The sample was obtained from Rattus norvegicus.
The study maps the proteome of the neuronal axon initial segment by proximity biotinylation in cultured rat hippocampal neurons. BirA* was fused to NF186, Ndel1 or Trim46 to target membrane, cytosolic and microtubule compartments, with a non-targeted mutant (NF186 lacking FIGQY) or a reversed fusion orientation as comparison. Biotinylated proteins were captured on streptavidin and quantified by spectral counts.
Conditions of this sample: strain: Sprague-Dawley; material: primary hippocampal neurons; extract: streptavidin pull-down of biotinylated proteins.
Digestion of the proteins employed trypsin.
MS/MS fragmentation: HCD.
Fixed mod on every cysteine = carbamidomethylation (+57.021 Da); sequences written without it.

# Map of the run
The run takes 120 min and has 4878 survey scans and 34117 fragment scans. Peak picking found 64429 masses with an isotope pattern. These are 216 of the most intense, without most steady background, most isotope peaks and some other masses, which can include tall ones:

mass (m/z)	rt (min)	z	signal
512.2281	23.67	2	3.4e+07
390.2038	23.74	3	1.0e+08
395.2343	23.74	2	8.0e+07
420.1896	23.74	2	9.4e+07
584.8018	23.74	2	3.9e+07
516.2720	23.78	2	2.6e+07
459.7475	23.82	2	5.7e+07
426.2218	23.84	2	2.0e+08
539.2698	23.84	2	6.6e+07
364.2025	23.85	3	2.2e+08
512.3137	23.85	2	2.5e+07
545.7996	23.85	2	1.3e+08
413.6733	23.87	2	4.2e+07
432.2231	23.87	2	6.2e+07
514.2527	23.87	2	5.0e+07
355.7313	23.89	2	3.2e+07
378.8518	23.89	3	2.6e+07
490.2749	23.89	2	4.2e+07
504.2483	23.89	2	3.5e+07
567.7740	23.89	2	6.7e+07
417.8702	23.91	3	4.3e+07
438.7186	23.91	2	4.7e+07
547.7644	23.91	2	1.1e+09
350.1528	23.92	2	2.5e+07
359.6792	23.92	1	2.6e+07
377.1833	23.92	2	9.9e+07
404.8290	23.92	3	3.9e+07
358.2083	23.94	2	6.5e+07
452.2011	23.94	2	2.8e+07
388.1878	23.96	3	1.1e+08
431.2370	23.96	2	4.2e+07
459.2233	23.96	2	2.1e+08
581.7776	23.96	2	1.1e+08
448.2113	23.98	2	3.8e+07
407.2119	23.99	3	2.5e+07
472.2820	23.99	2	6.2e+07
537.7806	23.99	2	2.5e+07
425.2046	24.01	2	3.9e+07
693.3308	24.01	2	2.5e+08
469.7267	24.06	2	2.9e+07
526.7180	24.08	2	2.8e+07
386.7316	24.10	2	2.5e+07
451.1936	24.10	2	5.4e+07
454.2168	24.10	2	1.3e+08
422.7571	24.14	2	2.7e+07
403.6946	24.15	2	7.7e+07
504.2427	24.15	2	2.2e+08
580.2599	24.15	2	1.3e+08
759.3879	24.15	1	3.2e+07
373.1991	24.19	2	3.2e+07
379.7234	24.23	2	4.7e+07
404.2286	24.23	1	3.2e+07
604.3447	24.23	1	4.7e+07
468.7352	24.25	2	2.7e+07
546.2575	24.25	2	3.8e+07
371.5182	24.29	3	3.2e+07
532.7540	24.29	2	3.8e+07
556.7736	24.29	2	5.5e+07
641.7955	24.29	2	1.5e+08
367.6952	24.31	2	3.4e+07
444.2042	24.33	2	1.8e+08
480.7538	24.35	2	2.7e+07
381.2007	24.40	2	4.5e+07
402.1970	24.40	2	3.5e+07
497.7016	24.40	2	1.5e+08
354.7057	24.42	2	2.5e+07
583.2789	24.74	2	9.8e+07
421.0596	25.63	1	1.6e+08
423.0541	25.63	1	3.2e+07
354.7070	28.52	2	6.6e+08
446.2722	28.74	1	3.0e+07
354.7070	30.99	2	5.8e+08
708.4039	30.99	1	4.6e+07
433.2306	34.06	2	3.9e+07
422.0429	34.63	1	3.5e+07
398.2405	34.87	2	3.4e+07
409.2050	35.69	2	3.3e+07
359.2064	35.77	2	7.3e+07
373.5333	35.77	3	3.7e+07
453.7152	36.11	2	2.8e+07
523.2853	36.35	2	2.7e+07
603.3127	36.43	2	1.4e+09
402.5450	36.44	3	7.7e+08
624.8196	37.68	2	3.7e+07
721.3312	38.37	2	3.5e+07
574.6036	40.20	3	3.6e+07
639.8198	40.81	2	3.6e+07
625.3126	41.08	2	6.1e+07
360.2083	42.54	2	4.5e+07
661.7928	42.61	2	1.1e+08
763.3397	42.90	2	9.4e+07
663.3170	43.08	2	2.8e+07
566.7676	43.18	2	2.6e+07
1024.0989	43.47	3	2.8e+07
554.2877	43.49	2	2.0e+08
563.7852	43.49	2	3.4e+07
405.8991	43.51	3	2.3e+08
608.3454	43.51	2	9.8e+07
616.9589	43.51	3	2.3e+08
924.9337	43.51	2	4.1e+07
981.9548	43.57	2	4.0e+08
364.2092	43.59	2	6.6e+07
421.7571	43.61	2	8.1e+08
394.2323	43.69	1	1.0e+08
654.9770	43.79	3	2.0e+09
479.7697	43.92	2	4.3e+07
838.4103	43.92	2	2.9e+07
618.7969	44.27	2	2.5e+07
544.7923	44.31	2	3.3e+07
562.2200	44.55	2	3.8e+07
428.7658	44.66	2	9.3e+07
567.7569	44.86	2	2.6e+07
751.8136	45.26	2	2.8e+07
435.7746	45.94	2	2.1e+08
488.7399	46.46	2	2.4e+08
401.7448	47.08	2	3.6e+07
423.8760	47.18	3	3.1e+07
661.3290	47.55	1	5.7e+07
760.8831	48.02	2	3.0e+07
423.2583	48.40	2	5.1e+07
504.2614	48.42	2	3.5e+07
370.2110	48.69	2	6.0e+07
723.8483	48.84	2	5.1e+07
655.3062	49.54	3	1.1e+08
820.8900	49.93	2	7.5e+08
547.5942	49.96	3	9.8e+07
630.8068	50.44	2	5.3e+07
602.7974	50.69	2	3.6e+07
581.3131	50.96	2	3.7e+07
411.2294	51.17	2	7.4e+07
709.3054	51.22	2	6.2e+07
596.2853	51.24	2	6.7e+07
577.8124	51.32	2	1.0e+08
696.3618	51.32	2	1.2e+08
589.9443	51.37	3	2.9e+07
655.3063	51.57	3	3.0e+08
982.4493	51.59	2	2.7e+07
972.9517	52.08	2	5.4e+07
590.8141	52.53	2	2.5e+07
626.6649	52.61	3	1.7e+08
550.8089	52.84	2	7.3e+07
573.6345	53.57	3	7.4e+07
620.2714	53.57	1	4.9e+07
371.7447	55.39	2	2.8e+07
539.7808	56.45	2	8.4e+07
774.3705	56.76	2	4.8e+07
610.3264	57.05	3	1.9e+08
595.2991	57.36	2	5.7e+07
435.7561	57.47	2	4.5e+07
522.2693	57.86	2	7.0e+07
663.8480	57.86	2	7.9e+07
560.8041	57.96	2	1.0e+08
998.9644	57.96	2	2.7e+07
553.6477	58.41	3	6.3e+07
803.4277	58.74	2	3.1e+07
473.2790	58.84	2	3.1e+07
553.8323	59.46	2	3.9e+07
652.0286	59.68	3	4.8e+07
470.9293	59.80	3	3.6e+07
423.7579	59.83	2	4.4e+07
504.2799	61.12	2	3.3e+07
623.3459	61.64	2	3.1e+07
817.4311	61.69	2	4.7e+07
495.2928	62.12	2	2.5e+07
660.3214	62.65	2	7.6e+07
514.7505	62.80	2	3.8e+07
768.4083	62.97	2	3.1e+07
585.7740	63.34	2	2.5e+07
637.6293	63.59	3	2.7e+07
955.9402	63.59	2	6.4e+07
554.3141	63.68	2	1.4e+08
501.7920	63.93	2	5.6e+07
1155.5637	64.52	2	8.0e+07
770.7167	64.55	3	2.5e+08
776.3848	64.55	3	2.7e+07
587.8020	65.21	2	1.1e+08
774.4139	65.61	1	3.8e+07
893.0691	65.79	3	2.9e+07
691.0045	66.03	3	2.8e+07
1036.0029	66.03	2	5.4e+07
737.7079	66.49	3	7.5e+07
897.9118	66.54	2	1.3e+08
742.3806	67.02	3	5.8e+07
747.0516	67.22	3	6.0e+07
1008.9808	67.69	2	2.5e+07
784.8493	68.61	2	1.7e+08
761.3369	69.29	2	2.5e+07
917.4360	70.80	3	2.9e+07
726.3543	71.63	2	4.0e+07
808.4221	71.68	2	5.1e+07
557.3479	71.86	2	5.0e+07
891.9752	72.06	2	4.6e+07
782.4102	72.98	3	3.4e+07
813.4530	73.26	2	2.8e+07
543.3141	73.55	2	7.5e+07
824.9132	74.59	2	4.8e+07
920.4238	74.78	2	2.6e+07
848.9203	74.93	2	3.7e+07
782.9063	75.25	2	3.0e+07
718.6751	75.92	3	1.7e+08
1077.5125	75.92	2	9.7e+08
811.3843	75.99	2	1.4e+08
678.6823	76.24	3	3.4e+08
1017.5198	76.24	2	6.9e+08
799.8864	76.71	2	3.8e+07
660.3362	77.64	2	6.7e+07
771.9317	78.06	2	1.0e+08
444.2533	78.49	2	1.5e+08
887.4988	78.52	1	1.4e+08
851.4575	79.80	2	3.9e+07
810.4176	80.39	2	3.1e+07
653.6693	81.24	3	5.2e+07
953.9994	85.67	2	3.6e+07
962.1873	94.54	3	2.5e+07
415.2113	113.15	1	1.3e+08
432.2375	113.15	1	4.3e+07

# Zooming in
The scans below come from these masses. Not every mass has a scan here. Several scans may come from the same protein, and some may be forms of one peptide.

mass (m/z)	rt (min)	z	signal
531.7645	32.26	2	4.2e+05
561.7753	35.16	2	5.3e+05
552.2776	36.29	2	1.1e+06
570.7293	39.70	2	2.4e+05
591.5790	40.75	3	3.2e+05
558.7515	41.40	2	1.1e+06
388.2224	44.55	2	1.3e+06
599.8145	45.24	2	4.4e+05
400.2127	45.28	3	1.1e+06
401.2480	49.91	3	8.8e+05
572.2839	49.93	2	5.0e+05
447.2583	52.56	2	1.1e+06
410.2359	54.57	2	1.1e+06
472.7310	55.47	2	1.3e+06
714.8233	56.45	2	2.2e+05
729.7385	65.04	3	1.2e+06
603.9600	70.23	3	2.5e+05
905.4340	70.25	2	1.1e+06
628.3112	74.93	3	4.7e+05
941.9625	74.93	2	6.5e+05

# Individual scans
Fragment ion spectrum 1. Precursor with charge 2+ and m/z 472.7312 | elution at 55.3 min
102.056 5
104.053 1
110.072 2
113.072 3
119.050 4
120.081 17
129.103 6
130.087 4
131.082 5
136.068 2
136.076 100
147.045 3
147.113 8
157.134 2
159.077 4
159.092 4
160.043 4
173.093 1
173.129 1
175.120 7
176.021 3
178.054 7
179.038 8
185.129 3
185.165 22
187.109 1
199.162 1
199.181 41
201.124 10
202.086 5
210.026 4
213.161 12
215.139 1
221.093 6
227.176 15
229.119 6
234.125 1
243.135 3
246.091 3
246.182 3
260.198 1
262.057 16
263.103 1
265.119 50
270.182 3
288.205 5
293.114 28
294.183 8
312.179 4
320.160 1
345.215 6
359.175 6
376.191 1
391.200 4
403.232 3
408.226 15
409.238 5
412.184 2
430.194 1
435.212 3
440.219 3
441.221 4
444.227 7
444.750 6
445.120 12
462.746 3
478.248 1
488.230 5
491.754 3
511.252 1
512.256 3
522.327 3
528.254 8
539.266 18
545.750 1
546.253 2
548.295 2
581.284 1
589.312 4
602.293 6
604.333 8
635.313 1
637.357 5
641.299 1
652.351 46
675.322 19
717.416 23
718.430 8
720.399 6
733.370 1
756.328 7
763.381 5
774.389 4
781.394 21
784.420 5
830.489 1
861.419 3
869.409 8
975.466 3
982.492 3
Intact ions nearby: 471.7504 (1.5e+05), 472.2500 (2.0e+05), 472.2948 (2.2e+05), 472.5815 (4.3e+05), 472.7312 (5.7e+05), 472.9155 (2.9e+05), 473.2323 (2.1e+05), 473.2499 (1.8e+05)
Potential peptides:
  YEIMNFK (secure)
Protein: Metabotropic glutamate receptor 5 (Grm5, P31424)
Identified fragments: 147.11 y1, 294.18 y2, 408.23 y3, 539.27 y4, 652.35 y5, 781.39 y6, 391.20 y6²⁺, 293.11 b2, 129.10 y1-H2O, 130.09 y1-NH3, 763.38 y6-H2O, 265.12 a2, 215.14 internal-EI-CO, 243.14 internal-EI, 246.09 internal-MN, 359.18 internal-IMN, 102.06 E immonium, 104.05 M immonium, 120.08 F immonium, 136.08 Y immonium

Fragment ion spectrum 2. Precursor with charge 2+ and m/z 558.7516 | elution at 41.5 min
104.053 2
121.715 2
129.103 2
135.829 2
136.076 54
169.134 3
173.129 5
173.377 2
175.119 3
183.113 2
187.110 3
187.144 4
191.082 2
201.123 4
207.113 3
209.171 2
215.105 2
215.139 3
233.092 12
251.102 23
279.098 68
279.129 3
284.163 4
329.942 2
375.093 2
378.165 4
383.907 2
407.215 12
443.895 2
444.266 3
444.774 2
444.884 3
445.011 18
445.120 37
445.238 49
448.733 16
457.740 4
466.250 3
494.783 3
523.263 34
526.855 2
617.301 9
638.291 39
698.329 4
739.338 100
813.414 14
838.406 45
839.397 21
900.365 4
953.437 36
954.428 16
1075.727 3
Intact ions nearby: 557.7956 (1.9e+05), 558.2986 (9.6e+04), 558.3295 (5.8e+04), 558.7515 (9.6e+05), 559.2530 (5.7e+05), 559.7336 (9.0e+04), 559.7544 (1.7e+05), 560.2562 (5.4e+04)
Potential peptides:
  YDVTDGYQR (secure)
Protein: Metabotropic glutamate receptor 5 (Grm5, P31424)
Identified fragments: 175.12 y1, 523.26 y4, 638.29 y5, 739.34 y6, 838.41 y7, 953.44 y8, 279.10 b2, 378.17 b3, 251.10 a2, 173.13 internal-VT-CO, 183.11 internal-VT-H2O, 187.11 internal-DV-CO, 201.12 internal-VT, 215.11 internal-DV, 136.08 Y immonium

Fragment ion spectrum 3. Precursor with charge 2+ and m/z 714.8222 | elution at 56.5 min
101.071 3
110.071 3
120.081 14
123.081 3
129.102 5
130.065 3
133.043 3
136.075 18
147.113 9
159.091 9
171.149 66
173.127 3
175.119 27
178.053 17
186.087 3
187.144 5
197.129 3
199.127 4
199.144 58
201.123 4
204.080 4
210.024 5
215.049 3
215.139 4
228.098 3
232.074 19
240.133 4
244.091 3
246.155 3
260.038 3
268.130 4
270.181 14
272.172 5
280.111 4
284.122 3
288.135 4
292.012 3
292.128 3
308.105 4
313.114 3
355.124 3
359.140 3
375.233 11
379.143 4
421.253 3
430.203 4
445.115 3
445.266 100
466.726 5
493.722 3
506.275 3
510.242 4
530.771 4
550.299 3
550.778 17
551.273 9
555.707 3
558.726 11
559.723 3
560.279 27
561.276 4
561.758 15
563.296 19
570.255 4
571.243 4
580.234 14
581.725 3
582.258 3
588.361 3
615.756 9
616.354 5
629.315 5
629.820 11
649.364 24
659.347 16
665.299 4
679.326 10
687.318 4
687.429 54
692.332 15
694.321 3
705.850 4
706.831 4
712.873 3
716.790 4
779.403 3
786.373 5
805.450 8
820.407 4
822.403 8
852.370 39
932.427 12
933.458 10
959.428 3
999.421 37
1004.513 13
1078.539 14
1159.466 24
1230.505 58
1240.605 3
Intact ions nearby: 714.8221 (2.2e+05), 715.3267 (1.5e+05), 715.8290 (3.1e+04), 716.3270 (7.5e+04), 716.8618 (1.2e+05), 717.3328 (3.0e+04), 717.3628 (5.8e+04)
Potential peptides:
  VVACFCEGMTVR (secure)
Protein: Metabotropic glutamate receptor 5 (Grm5, P31424)
Identified fragments: 175.12 y1, 375.23 y3, 506.28 y4, 563.30 y5, 692.33 y6, 852.37 y7, 1159.47 y9, 580.23 y9²⁺, 1230.51 y10, 615.76 y10²⁺, 199.14 b2, 270.18 b3, 171.15 a2, 379.14 internal-ACF, 120.08 F immonium, 133.04 C(cam) immonium

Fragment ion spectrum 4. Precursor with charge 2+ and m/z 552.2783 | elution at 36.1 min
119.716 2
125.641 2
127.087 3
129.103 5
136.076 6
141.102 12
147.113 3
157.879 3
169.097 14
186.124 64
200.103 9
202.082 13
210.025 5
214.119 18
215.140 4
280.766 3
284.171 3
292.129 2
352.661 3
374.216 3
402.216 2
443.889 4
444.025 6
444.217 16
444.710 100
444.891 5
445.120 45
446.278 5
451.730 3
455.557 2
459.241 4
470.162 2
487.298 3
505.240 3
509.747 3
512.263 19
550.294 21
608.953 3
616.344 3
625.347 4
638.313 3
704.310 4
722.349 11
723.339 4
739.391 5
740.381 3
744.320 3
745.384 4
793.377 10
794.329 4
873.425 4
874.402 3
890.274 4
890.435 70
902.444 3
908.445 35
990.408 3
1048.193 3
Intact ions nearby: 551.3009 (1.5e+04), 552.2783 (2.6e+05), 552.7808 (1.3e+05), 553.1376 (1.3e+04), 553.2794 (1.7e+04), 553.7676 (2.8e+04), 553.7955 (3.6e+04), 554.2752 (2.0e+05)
Potential peptides:
  NVPANFNEAK (probable)
Protein: Metabotropic glutamate receptor 5 (Grm5, P31424) (or a close relative)
Identified fragments: 147.11 y1, 722.35 y6, 793.38 y7, 890.44 y8, 214.12 b2, 129.10 y1-H2O, 186.12 a2

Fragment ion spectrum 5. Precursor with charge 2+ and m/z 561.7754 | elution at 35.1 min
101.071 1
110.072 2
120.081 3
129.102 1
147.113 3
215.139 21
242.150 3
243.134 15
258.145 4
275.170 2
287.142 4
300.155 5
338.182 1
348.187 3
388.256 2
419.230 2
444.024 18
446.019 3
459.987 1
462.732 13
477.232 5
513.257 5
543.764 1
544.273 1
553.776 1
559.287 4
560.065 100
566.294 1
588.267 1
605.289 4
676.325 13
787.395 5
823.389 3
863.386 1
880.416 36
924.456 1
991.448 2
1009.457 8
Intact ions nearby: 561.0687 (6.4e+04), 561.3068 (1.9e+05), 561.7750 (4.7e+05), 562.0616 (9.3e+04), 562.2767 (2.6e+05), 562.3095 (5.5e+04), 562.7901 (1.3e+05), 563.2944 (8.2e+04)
Potential peptides:
  LEGFAQENSK (secure)
Protein: Metabotropic glutamate receptor 5 (Grm5, P31424)
Identified fragments: 147.11 y1, 348.19 y3, 477.23 y4, 605.29 y5, 676.33 y6, 823.39 y7, 880.42 y8, 1009.46 y9, 243.13 b2, 300.16 b3, 129.10 y1-H2O, 588.27 y5-NH3, 863.39 y8-NH3, 991.45 y9-H2O, 215.14 a2, 101.07 Q immonium, 120.08 F immonium

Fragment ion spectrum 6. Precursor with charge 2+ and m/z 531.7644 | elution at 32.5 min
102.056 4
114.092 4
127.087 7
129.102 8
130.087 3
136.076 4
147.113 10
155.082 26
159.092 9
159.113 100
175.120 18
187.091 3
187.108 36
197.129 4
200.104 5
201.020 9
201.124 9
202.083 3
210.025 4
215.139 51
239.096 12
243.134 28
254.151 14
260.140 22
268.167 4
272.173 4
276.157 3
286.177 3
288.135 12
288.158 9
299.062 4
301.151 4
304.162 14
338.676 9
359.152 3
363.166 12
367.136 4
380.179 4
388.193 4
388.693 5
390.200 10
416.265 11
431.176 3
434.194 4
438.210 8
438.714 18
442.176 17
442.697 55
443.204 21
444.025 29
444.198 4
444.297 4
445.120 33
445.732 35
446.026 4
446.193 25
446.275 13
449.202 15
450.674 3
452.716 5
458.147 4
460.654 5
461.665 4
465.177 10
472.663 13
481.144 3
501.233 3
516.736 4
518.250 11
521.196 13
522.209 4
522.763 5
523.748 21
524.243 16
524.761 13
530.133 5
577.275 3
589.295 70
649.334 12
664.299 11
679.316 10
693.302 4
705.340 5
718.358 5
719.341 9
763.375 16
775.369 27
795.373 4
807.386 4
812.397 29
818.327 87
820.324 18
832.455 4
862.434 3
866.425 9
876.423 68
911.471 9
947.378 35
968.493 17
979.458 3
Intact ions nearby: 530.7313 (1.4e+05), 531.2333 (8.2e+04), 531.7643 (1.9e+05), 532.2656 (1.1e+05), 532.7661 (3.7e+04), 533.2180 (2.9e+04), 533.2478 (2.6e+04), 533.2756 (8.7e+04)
Potential peptides:
  SVTWAQNEK (secure)
Protein: Metabotropic glutamate receptor 5 (Grm5, P31424)
Identified fragments: 147.11 y1, 276.16 y2, 390.20 y3, 518.25 y4, 589.30 y5, 775.37 y6, 388.19 y6²⁺, 876.42 y7, 438.71 y7²⁺, 187.11 b2, 288.16 b3, 129.10 y1-H2O, 130.09 y1-NH3, 501.23 y4-NH3, 159.11 a2, 522.76 precursor-H2O²⁺, 102.06 E immonium, 159.09 W immonium

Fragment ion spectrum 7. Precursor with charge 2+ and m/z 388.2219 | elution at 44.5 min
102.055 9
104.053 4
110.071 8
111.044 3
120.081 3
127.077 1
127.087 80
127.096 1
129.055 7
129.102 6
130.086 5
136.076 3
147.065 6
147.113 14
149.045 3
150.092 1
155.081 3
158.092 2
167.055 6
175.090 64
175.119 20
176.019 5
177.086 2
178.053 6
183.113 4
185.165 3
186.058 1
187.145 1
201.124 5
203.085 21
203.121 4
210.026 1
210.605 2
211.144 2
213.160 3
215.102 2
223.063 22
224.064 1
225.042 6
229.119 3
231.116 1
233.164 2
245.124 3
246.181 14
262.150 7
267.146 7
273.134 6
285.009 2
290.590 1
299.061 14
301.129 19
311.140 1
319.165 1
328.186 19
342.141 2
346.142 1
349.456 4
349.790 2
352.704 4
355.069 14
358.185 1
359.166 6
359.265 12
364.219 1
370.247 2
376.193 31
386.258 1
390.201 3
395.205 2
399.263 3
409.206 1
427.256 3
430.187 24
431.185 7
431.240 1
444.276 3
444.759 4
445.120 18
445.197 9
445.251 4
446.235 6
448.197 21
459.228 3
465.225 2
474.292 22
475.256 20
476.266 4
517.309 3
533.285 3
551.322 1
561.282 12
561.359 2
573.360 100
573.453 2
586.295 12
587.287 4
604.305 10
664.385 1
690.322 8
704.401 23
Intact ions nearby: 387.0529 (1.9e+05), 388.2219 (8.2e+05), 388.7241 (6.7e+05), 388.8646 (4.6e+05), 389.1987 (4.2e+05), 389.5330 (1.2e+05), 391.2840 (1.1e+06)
Potential peptides:
  AMVDIVK (secure)
Protein: Metabotropic glutamate receptor 5 (Grm5, P31424) (or a close relative)
Identified fragments: 147.11 y1, 246.18 y2, 359.27 y3, 474.29 y4, 573.36 y5, 704.40 y6, 352.70 y6²⁺, 203.09 b2, 129.10 y1-H2O, 130.09 y1-NH3, 175.09 a2, 328.19 internal-VDI, 346.14 internal-MVD, 427.26 internal-VDIV, 459.23 internal-MVDI, 104.05 M immonium
Likely interfering peptide: HYFIEVNSR, 3+, precursor 388.86. Ions: 175.12 y1, 262.15 y2, 301.13 b2, 376.19 y3, 448.20 b3, 561.28 b4, 604.31 y5, 690.32 b5

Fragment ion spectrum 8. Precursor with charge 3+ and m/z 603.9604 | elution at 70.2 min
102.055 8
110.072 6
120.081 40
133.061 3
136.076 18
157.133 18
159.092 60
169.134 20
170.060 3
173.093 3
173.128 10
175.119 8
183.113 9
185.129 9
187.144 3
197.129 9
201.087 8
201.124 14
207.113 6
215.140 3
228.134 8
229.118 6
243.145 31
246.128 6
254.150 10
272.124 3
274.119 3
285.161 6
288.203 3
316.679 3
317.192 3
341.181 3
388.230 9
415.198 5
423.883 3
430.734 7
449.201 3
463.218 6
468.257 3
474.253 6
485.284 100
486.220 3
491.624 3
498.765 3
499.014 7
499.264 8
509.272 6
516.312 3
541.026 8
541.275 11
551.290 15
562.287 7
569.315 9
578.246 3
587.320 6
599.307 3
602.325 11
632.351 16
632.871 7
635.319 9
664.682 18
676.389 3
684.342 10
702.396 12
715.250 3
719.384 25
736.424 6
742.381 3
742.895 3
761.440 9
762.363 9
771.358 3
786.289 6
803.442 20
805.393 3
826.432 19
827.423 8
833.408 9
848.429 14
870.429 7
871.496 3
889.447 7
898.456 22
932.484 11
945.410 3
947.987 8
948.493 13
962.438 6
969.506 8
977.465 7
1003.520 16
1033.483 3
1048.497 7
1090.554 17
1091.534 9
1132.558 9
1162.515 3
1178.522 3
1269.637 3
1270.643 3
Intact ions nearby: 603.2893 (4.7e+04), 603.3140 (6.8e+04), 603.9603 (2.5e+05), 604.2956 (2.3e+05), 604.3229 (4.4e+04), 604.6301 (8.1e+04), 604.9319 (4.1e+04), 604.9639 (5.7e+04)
Potential peptides:
  ALYDVAEAEESFPAAAR (secure)
Protein: Metabotropic glutamate receptor 5 (Grm5, P31424)
Identified fragments: 175.12 y1, 317.19 y3, 388.23 y4, 485.28 y5, 243.15 y5²⁺, 632.35 y6, 316.68 y6²⁺, 719.38 y7, 848.43 y8, 977.47 y9, 1048.50 y10, 185.13 b2, 463.22 b4, 562.29 b5, 762.36 b7, 833.41 b8, 962.44 b9, 1178.52 b11, 468.26 y5-NH3, 157.13 a2, 272.12 internal-AEA, 449.20 internal-YDVA, 102.06 E immonium, 120.08 F immonium, 136.08 Y immonium

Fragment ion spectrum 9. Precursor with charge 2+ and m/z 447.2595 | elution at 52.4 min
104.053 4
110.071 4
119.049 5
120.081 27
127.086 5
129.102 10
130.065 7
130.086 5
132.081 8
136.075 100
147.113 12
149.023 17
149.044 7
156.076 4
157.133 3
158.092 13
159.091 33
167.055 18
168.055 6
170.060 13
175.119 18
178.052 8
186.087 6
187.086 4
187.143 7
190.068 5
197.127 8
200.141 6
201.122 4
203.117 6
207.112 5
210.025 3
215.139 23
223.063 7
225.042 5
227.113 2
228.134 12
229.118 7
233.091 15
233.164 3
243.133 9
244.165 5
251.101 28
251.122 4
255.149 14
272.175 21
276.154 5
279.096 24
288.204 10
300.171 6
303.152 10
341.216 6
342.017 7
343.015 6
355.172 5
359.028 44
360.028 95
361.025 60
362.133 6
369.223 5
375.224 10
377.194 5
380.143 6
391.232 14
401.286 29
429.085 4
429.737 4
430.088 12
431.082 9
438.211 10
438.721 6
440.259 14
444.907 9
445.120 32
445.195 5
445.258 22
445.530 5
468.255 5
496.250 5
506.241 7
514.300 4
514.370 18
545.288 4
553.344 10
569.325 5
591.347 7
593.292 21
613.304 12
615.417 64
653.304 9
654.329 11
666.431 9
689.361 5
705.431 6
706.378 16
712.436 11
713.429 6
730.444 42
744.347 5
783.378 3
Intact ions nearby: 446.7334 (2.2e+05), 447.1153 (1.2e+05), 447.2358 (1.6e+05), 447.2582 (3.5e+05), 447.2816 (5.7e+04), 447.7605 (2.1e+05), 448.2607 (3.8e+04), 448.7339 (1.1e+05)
Potential peptides:
  YDTLIIR (secure)
Protein: Metabotropic glutamate receptor 5 (Grm5, P31424)
Identified fragments: 175.12 y1, 288.20 y2, 401.29 y3, 514.37 y4, 615.42 y5, 730.44 y6, 279.10 b2, 380.14 b3, 158.09 y1-NH3, 712.44 y6-H2O, 362.13 b3-H2O, 251.10 a2, 136.08 Y immonium

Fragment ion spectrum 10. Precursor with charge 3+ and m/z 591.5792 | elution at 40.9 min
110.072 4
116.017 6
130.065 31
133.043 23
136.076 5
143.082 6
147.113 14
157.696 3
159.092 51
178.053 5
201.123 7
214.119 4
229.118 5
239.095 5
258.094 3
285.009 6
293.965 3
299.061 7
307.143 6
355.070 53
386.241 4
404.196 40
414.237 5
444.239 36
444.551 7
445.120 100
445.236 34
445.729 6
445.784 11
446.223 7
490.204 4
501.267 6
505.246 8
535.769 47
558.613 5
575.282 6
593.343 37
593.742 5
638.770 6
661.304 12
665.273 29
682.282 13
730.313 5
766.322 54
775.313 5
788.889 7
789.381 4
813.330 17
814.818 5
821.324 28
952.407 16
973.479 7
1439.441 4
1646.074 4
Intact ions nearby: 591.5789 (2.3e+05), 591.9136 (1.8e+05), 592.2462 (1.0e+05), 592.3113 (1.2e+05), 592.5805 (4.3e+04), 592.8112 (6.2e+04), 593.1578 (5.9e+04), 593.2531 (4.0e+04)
Potential peptides:
  KGEVSCCWTCTPCK (secure)
Protein: Metabotropic glutamate receptor 5 (Grm5, P31424)
Identified fragments: 147.11 y1, 307.14 y2, 404.20 y3, 505.25 y4, 665.27 y5, 766.32 y6, 952.41 y7, 414.24 b4, 501.27 b5, 661.30 b6, 821.32 b7, 386.24 a4, 133.04 C(cam) immonium, 159.09 W immonium

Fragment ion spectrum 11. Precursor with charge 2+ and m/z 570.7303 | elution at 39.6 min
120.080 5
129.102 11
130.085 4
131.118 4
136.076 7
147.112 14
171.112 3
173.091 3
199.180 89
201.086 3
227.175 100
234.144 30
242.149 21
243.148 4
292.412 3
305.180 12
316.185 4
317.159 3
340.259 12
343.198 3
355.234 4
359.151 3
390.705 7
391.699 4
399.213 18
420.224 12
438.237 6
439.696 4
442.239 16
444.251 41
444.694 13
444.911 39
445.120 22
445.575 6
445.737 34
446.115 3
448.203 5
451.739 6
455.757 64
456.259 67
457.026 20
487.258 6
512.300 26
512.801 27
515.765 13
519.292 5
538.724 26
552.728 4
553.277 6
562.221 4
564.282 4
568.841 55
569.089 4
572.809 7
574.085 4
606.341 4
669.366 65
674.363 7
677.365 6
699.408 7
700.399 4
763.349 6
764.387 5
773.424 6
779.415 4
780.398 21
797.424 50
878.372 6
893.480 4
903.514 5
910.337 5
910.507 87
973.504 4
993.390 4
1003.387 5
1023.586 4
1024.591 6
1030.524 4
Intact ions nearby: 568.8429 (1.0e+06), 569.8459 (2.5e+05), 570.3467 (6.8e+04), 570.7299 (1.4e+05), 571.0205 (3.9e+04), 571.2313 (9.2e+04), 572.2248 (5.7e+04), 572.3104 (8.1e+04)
Potential peptides:
  M[Oxidation]DDDEVWSK (probable)
Protein: Metabotropic glutamate receptor 5 (Grm5, P31424)
Identified fragments: 147.11 y1, 234.14 y2, 420.22 y3, 519.29 y4, 763.35 y6, 878.37 y7, 439.70 y7²⁺, 129.10 y1-H2O, 130.09 y1-NH3, 538.72 precursor-CH4SO²⁺, 562.22 precursor-NH3²⁺

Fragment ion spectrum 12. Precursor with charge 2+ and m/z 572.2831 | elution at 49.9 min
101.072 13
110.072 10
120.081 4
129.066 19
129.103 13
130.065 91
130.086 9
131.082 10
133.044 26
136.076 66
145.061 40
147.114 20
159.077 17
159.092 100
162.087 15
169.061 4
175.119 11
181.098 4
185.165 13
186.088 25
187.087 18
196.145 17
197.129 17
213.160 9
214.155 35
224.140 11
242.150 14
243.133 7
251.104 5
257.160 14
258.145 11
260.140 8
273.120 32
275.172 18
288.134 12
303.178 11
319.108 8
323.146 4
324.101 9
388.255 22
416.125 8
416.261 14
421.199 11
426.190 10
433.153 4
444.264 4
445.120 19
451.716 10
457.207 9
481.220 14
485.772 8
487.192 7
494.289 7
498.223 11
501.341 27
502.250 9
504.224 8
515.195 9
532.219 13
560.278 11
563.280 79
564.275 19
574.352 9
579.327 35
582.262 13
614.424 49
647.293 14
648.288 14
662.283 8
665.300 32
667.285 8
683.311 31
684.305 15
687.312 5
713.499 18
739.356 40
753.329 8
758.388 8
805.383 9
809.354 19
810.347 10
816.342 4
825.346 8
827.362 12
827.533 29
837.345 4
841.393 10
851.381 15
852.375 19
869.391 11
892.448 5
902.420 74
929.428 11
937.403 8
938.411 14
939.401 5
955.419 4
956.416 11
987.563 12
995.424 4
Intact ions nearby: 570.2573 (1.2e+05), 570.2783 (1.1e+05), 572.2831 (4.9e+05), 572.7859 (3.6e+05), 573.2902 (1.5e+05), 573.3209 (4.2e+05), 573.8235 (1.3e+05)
Potential peptides:
  QIYCYLQR (secure)
Protein: Metabotropic glutamate receptor 5 (Grm5, P31424)
Identified fragments: 175.12 y1, 303.18 y2, 416.26 y3, 579.33 y4, 739.36 y5, 902.42 y6, 451.72 y6²⁺, 242.15 b2, 841.39 b6, 224.14 b2-H2O, 101.07 a1, 214.16 a2, 563.28 precursor-H2O²⁺, 133.04 C(cam) immonium, 136.08 Y immonium

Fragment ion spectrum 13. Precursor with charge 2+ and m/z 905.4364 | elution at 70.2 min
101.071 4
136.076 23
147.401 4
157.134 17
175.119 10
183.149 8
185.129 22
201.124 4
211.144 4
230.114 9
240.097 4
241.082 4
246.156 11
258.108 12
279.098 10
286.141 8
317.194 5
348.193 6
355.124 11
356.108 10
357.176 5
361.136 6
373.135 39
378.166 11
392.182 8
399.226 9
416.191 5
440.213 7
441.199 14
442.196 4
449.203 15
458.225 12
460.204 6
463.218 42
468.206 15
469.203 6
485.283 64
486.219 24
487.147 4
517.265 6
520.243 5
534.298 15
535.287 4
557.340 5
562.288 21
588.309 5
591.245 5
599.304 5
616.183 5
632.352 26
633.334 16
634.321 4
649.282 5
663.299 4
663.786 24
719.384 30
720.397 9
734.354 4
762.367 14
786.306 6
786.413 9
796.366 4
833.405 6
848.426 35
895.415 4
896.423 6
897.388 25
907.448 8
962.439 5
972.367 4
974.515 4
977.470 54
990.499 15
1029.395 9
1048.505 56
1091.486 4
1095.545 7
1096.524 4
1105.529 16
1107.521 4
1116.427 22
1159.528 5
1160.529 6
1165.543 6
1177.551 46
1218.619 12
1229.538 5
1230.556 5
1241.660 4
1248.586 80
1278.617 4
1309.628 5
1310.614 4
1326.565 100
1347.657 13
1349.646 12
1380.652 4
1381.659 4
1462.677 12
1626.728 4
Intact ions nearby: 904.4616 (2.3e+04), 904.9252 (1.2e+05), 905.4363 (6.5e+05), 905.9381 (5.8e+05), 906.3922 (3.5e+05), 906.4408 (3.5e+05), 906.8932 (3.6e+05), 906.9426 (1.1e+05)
The same neutral mass as scan 8, at another charge and at about the same time. The peaks in common include scan 8's y1, y3, y5, y6, y7, y8, y9 and y10.
Potential peptides:
  ALYDVAEAEESFPAAAR (secure)
Protein: Metabotropic glutamate receptor 5 (Grm5, P31424)
Identified fragments: 175.12 y1, 246.16 y2, 317.19 y3, 485.28 y5, 632.35 y6, 719.38 y7, 848.43 y8, 977.47 y9, 1048.51 y10, 1177.55 y11, 1248.59 y12, 1347.66 y13, 1462.68 y14, 185.13 b2, 348.19 b3, 463.22 b4, 562.29 b5, 762.37 b7, 833.41 b8, 962.44 b9, 1091.49 b10, 1159.53 y11-H2O, 157.13 a2, 896.42 precursor-H2O²⁺, 279.10 internal-YD, 286.14 internal-DVA, 378.17 internal-YDV, 392.18 internal-LYD, 449.20 internal-YDVA, 136.08 Y immonium, 1160.53 y11-H2O 13C

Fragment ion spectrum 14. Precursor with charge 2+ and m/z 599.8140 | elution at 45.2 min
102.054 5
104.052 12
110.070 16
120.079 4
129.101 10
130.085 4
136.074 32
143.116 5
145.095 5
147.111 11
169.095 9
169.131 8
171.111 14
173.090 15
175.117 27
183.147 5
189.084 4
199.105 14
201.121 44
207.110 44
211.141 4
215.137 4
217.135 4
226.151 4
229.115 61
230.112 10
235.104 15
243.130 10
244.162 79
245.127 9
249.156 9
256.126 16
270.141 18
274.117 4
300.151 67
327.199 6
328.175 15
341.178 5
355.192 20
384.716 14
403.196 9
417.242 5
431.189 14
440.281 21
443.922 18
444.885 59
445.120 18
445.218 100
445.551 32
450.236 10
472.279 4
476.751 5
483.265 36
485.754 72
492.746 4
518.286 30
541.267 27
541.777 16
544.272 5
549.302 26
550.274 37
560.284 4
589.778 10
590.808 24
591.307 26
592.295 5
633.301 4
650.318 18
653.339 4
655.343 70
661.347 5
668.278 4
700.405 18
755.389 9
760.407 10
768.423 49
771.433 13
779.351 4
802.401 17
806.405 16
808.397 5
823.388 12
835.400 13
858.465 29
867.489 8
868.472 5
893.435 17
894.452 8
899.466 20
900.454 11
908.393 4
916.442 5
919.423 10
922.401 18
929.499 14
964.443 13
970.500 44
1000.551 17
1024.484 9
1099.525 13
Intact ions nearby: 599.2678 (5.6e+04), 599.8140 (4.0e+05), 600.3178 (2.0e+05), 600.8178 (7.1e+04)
Potential peptides:
  VEAMLHTLER (secure)
Protein: Metabotropic glutamate receptor 5 (Grm5, P31424)
Identified fragments: 175.12 y1, 417.24 y3, 518.29 y4, 655.34 y5, 328.18 y5²⁺, 768.42 y6, 384.72 y6²⁺, 899.47 y7, 450.24 y7²⁺, 970.50 y8, 485.75 y8²⁺, 550.27 y9²⁺, 229.12 b2, 300.15 b3, 431.19 b4, 544.27 b5, 476.75 y8-H2O²⁺, 541.27 y9-H2O²⁺, 201.12 a2, 403.20 a4, 590.81 precursor-H2O²⁺, 102.05 E immonium, 104.05 M immonium, 110.07 H immonium, 591.31 precursor-H2O²⁺ 13C

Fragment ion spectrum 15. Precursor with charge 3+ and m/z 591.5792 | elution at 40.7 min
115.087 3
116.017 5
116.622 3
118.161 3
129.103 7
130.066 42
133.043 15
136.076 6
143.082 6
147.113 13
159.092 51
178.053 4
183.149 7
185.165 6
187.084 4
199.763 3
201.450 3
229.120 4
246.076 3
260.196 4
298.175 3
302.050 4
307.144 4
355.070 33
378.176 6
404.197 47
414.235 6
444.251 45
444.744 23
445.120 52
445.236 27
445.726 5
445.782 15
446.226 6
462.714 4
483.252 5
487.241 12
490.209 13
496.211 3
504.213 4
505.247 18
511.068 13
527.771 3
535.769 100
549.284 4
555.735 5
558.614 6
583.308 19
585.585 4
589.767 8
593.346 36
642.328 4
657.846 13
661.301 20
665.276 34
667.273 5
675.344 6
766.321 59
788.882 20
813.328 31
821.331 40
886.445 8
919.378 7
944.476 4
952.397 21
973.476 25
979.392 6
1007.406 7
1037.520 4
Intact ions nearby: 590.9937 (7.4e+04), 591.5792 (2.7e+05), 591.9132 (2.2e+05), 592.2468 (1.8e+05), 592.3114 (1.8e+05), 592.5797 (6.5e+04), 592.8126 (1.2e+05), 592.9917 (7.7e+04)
The same precursor as scan 10 and at about the same time. Recurring here: that scan's b7, y1, y2, y3, y4, y5, y6 and y7.
Potential peptides:
  KGEVSCCWTCTPCK (secure)
Protein: Metabotropic glutamate receptor 5 (Grm5, P31424)
Identified fragments: 147.11 y1, 307.14 y2, 404.20 y3, 505.25 y4, 665.28 y5, 766.32 y6, 952.40 y7, 414.24 b4, 661.30 b6, 821.33 b7, 1007.41 b8, 504.21 b8²⁺, 129.10 y1-H2O, 487.24 y4-H2O, 483.25 b5-H2O, 585.59 precursor-H2O³⁺, 133.04 C(cam) immonium, 159.09 W immonium

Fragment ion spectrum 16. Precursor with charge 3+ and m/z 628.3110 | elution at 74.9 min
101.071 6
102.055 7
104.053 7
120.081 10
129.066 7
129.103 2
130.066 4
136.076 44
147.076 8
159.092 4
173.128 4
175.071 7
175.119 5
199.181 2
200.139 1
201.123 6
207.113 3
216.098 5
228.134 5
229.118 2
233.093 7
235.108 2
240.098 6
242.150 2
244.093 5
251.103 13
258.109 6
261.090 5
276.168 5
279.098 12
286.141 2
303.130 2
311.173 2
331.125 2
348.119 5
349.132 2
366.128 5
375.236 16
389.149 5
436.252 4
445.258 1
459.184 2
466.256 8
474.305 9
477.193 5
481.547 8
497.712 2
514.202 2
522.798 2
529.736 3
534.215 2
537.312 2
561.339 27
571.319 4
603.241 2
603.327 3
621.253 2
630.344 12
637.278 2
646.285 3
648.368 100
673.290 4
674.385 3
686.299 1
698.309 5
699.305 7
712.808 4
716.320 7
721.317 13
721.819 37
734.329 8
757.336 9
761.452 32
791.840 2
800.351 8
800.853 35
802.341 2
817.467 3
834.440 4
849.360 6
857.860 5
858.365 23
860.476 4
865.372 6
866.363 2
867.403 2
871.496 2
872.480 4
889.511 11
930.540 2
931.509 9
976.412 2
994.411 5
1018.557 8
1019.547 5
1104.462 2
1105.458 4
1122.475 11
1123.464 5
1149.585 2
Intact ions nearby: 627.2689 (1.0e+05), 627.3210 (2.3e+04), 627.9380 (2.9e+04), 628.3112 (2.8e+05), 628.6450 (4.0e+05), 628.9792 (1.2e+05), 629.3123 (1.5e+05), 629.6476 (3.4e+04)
Potential peptides:
  SSSSQGSLMEQISSVVTR (secure)
Protein: Metabotropic glutamate receptor 5 (Grm5, P31424)
Identified fragments: 175.12 y1, 276.17 y2, 375.24 y3, 474.31 y4, 561.34 y5, 648.37 y6, 761.45 y7, 889.51 y8, 445.26 y8²⁺, 1018.56 y9, 1149.59 y10, 175.07 b2, 349.13 b4, 477.19 b5, 534.22 b6, 621.25 b7, 734.33 b8, 865.37 b9, 994.41 b10, 1122.48 b11, 871.50 y8-H2O, 872.48 y8-NH3, 436.25 y8-H2O²⁺, 244.09 b3-H2O, 331.13 b4-H2O, 459.18 b5-H2O, 603.24 b7-H2O, 716.32 b8-H2O, 976.41 b10-H2O, 1104.46 b11-H2O, 1105.46 b11-NH3, 147.08 a2, 173.13 internal-SL-CO, 201.12 internal-SL, 216.10 internal-SQ, 240.10 internal-EQ-H2O, 242.15 internal-QI, 258.11 internal-EQ, 261.09 internal-ME, 303.13 internal-SSQ, 389.15 internal-MEQ, 101.07 Q immonium, 102.06 E immonium, 104.05 M immonium

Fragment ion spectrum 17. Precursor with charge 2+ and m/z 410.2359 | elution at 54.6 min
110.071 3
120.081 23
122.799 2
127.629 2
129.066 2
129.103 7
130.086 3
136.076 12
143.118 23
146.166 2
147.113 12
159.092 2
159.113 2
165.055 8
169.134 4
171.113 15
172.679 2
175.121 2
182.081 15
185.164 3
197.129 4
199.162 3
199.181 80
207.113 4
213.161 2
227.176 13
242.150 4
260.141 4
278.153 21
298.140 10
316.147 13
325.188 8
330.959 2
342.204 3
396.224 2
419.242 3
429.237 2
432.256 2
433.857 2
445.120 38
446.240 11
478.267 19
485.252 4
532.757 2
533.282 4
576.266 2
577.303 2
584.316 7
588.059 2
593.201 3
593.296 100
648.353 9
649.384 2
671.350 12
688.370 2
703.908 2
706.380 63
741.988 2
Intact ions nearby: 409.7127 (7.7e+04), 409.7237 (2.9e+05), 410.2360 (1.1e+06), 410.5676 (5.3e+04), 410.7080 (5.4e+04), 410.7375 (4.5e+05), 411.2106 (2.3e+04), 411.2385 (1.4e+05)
Potential peptides:
  LLDSLMK (secure)
Protein: Metabotropic glutamate receptor 5 (Grm5, P31424)
Identified fragments: 147.11 y1, 278.15 y2, 478.27 y4, 593.30 y5, 706.38 y6, 227.18 b2, 342.20 b3, 429.24 b4, 129.10 y1-H2O, 130.09 y1-NH3, 260.14 y2-H2O, 576.27 y5-NH3, 688.37 y6-H2O, 199.18 a2

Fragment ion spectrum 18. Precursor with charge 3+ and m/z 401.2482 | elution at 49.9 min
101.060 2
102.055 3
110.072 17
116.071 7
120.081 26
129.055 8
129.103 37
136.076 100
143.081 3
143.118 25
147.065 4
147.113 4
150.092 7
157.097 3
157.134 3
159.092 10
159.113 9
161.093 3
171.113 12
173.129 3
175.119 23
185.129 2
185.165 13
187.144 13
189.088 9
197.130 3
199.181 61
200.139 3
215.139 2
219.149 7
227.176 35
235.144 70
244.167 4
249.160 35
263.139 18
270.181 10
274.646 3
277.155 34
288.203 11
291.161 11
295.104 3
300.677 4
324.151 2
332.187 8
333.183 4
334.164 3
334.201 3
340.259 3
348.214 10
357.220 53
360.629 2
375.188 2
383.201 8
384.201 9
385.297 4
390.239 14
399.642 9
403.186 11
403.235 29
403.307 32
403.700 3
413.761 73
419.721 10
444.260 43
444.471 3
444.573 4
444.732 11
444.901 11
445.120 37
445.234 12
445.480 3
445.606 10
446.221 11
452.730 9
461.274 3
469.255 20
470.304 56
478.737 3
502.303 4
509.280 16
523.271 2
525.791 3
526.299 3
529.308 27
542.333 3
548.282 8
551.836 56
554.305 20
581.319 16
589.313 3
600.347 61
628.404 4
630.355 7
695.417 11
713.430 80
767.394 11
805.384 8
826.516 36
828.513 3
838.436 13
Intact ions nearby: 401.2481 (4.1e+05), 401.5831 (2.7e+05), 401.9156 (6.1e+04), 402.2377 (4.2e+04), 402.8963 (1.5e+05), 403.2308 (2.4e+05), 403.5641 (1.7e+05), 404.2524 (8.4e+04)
Potential peptides:
  VYIILAKPER (secure)
Protein: Metabotropic glutamate receptor 5 (Grm5, P31424)
Identified fragments: 175.12 y1, 529.31 y4, 600.35 y5, 300.68 y5²⁺, 713.43 y6, 357.22 y6²⁺, 826.52 y7, 413.76 y7²⁺, 470.30 y8²⁺, 551.84 y9²⁺, 263.14 b2, 383.20 y3-H2O, 695.42 y6-H2O, 348.21 y6-H2O²⁺, 235.14 a2, 157.13 internal-LA-CO, 185.13 internal-LA, 199.18 internal-II-CO, 200.14 internal-AK, 227.18 internal-II, 249.16 internal-YI-CO, 277.16 internal-YI, 340.26 internal-IIL, 390.24 internal-YII, 102.06 E immonium, 136.08 Y immonium

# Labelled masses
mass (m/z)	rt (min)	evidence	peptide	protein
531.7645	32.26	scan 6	SVTWAQNEK	Grm5
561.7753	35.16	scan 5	LEGFAQENSK	Grm5
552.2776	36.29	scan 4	NVPANFNEAK	Grm5 (or a close relative)
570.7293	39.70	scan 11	M[Oxidation]DDDEVWSK	Grm5
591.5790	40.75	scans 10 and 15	KGEVSCCWTCTPCK	Grm5
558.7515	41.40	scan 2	YDVTDGYQR	Grm5
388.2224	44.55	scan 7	AMVDIVK	Grm5 (or a close relative)
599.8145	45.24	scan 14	VEAMLHTLER	Grm5
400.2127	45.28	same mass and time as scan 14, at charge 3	VEAMLHTLER	Grm5
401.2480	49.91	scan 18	VYIILAKPER	Grm5
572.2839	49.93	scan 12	QIYCYLQR	Grm5
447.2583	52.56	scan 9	YDTLIIR	Grm5
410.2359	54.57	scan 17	LLDSLMK	Grm5
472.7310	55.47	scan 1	YEIMNFK	Grm5
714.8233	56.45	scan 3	VVACFCEGMTVR	Grm5
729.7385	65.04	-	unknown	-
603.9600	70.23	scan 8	ALYDVAEAEESFPAAAR	Grm5
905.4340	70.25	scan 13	ALYDVAEAEESFPAAAR	Grm5
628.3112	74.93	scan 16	SSSSQGSLMEQISSVVTR	Grm5
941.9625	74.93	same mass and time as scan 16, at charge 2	SSSSQGSLMEQISSVVTR	Grm5

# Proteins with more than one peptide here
- Scans 1, 2, 3, 4, 5, 6, 7, 8, 9, 10, 11, 12, 13, 14, 15, 16, 17 and 18: 16 peptides of Metabotropic glutamate receptor 5 (Grm5, P31424). These scans cover residues 69-78, 200-206, 272-283, 310-318, 366-375, 436-442, 465-471, 493-501, 524-537, 640-647, 762-771, 821-830, 913-921, 995-1011, 1046-1063 and 1188-1194 of its 1203 residues. 2 of the peptides could also come from a close relative.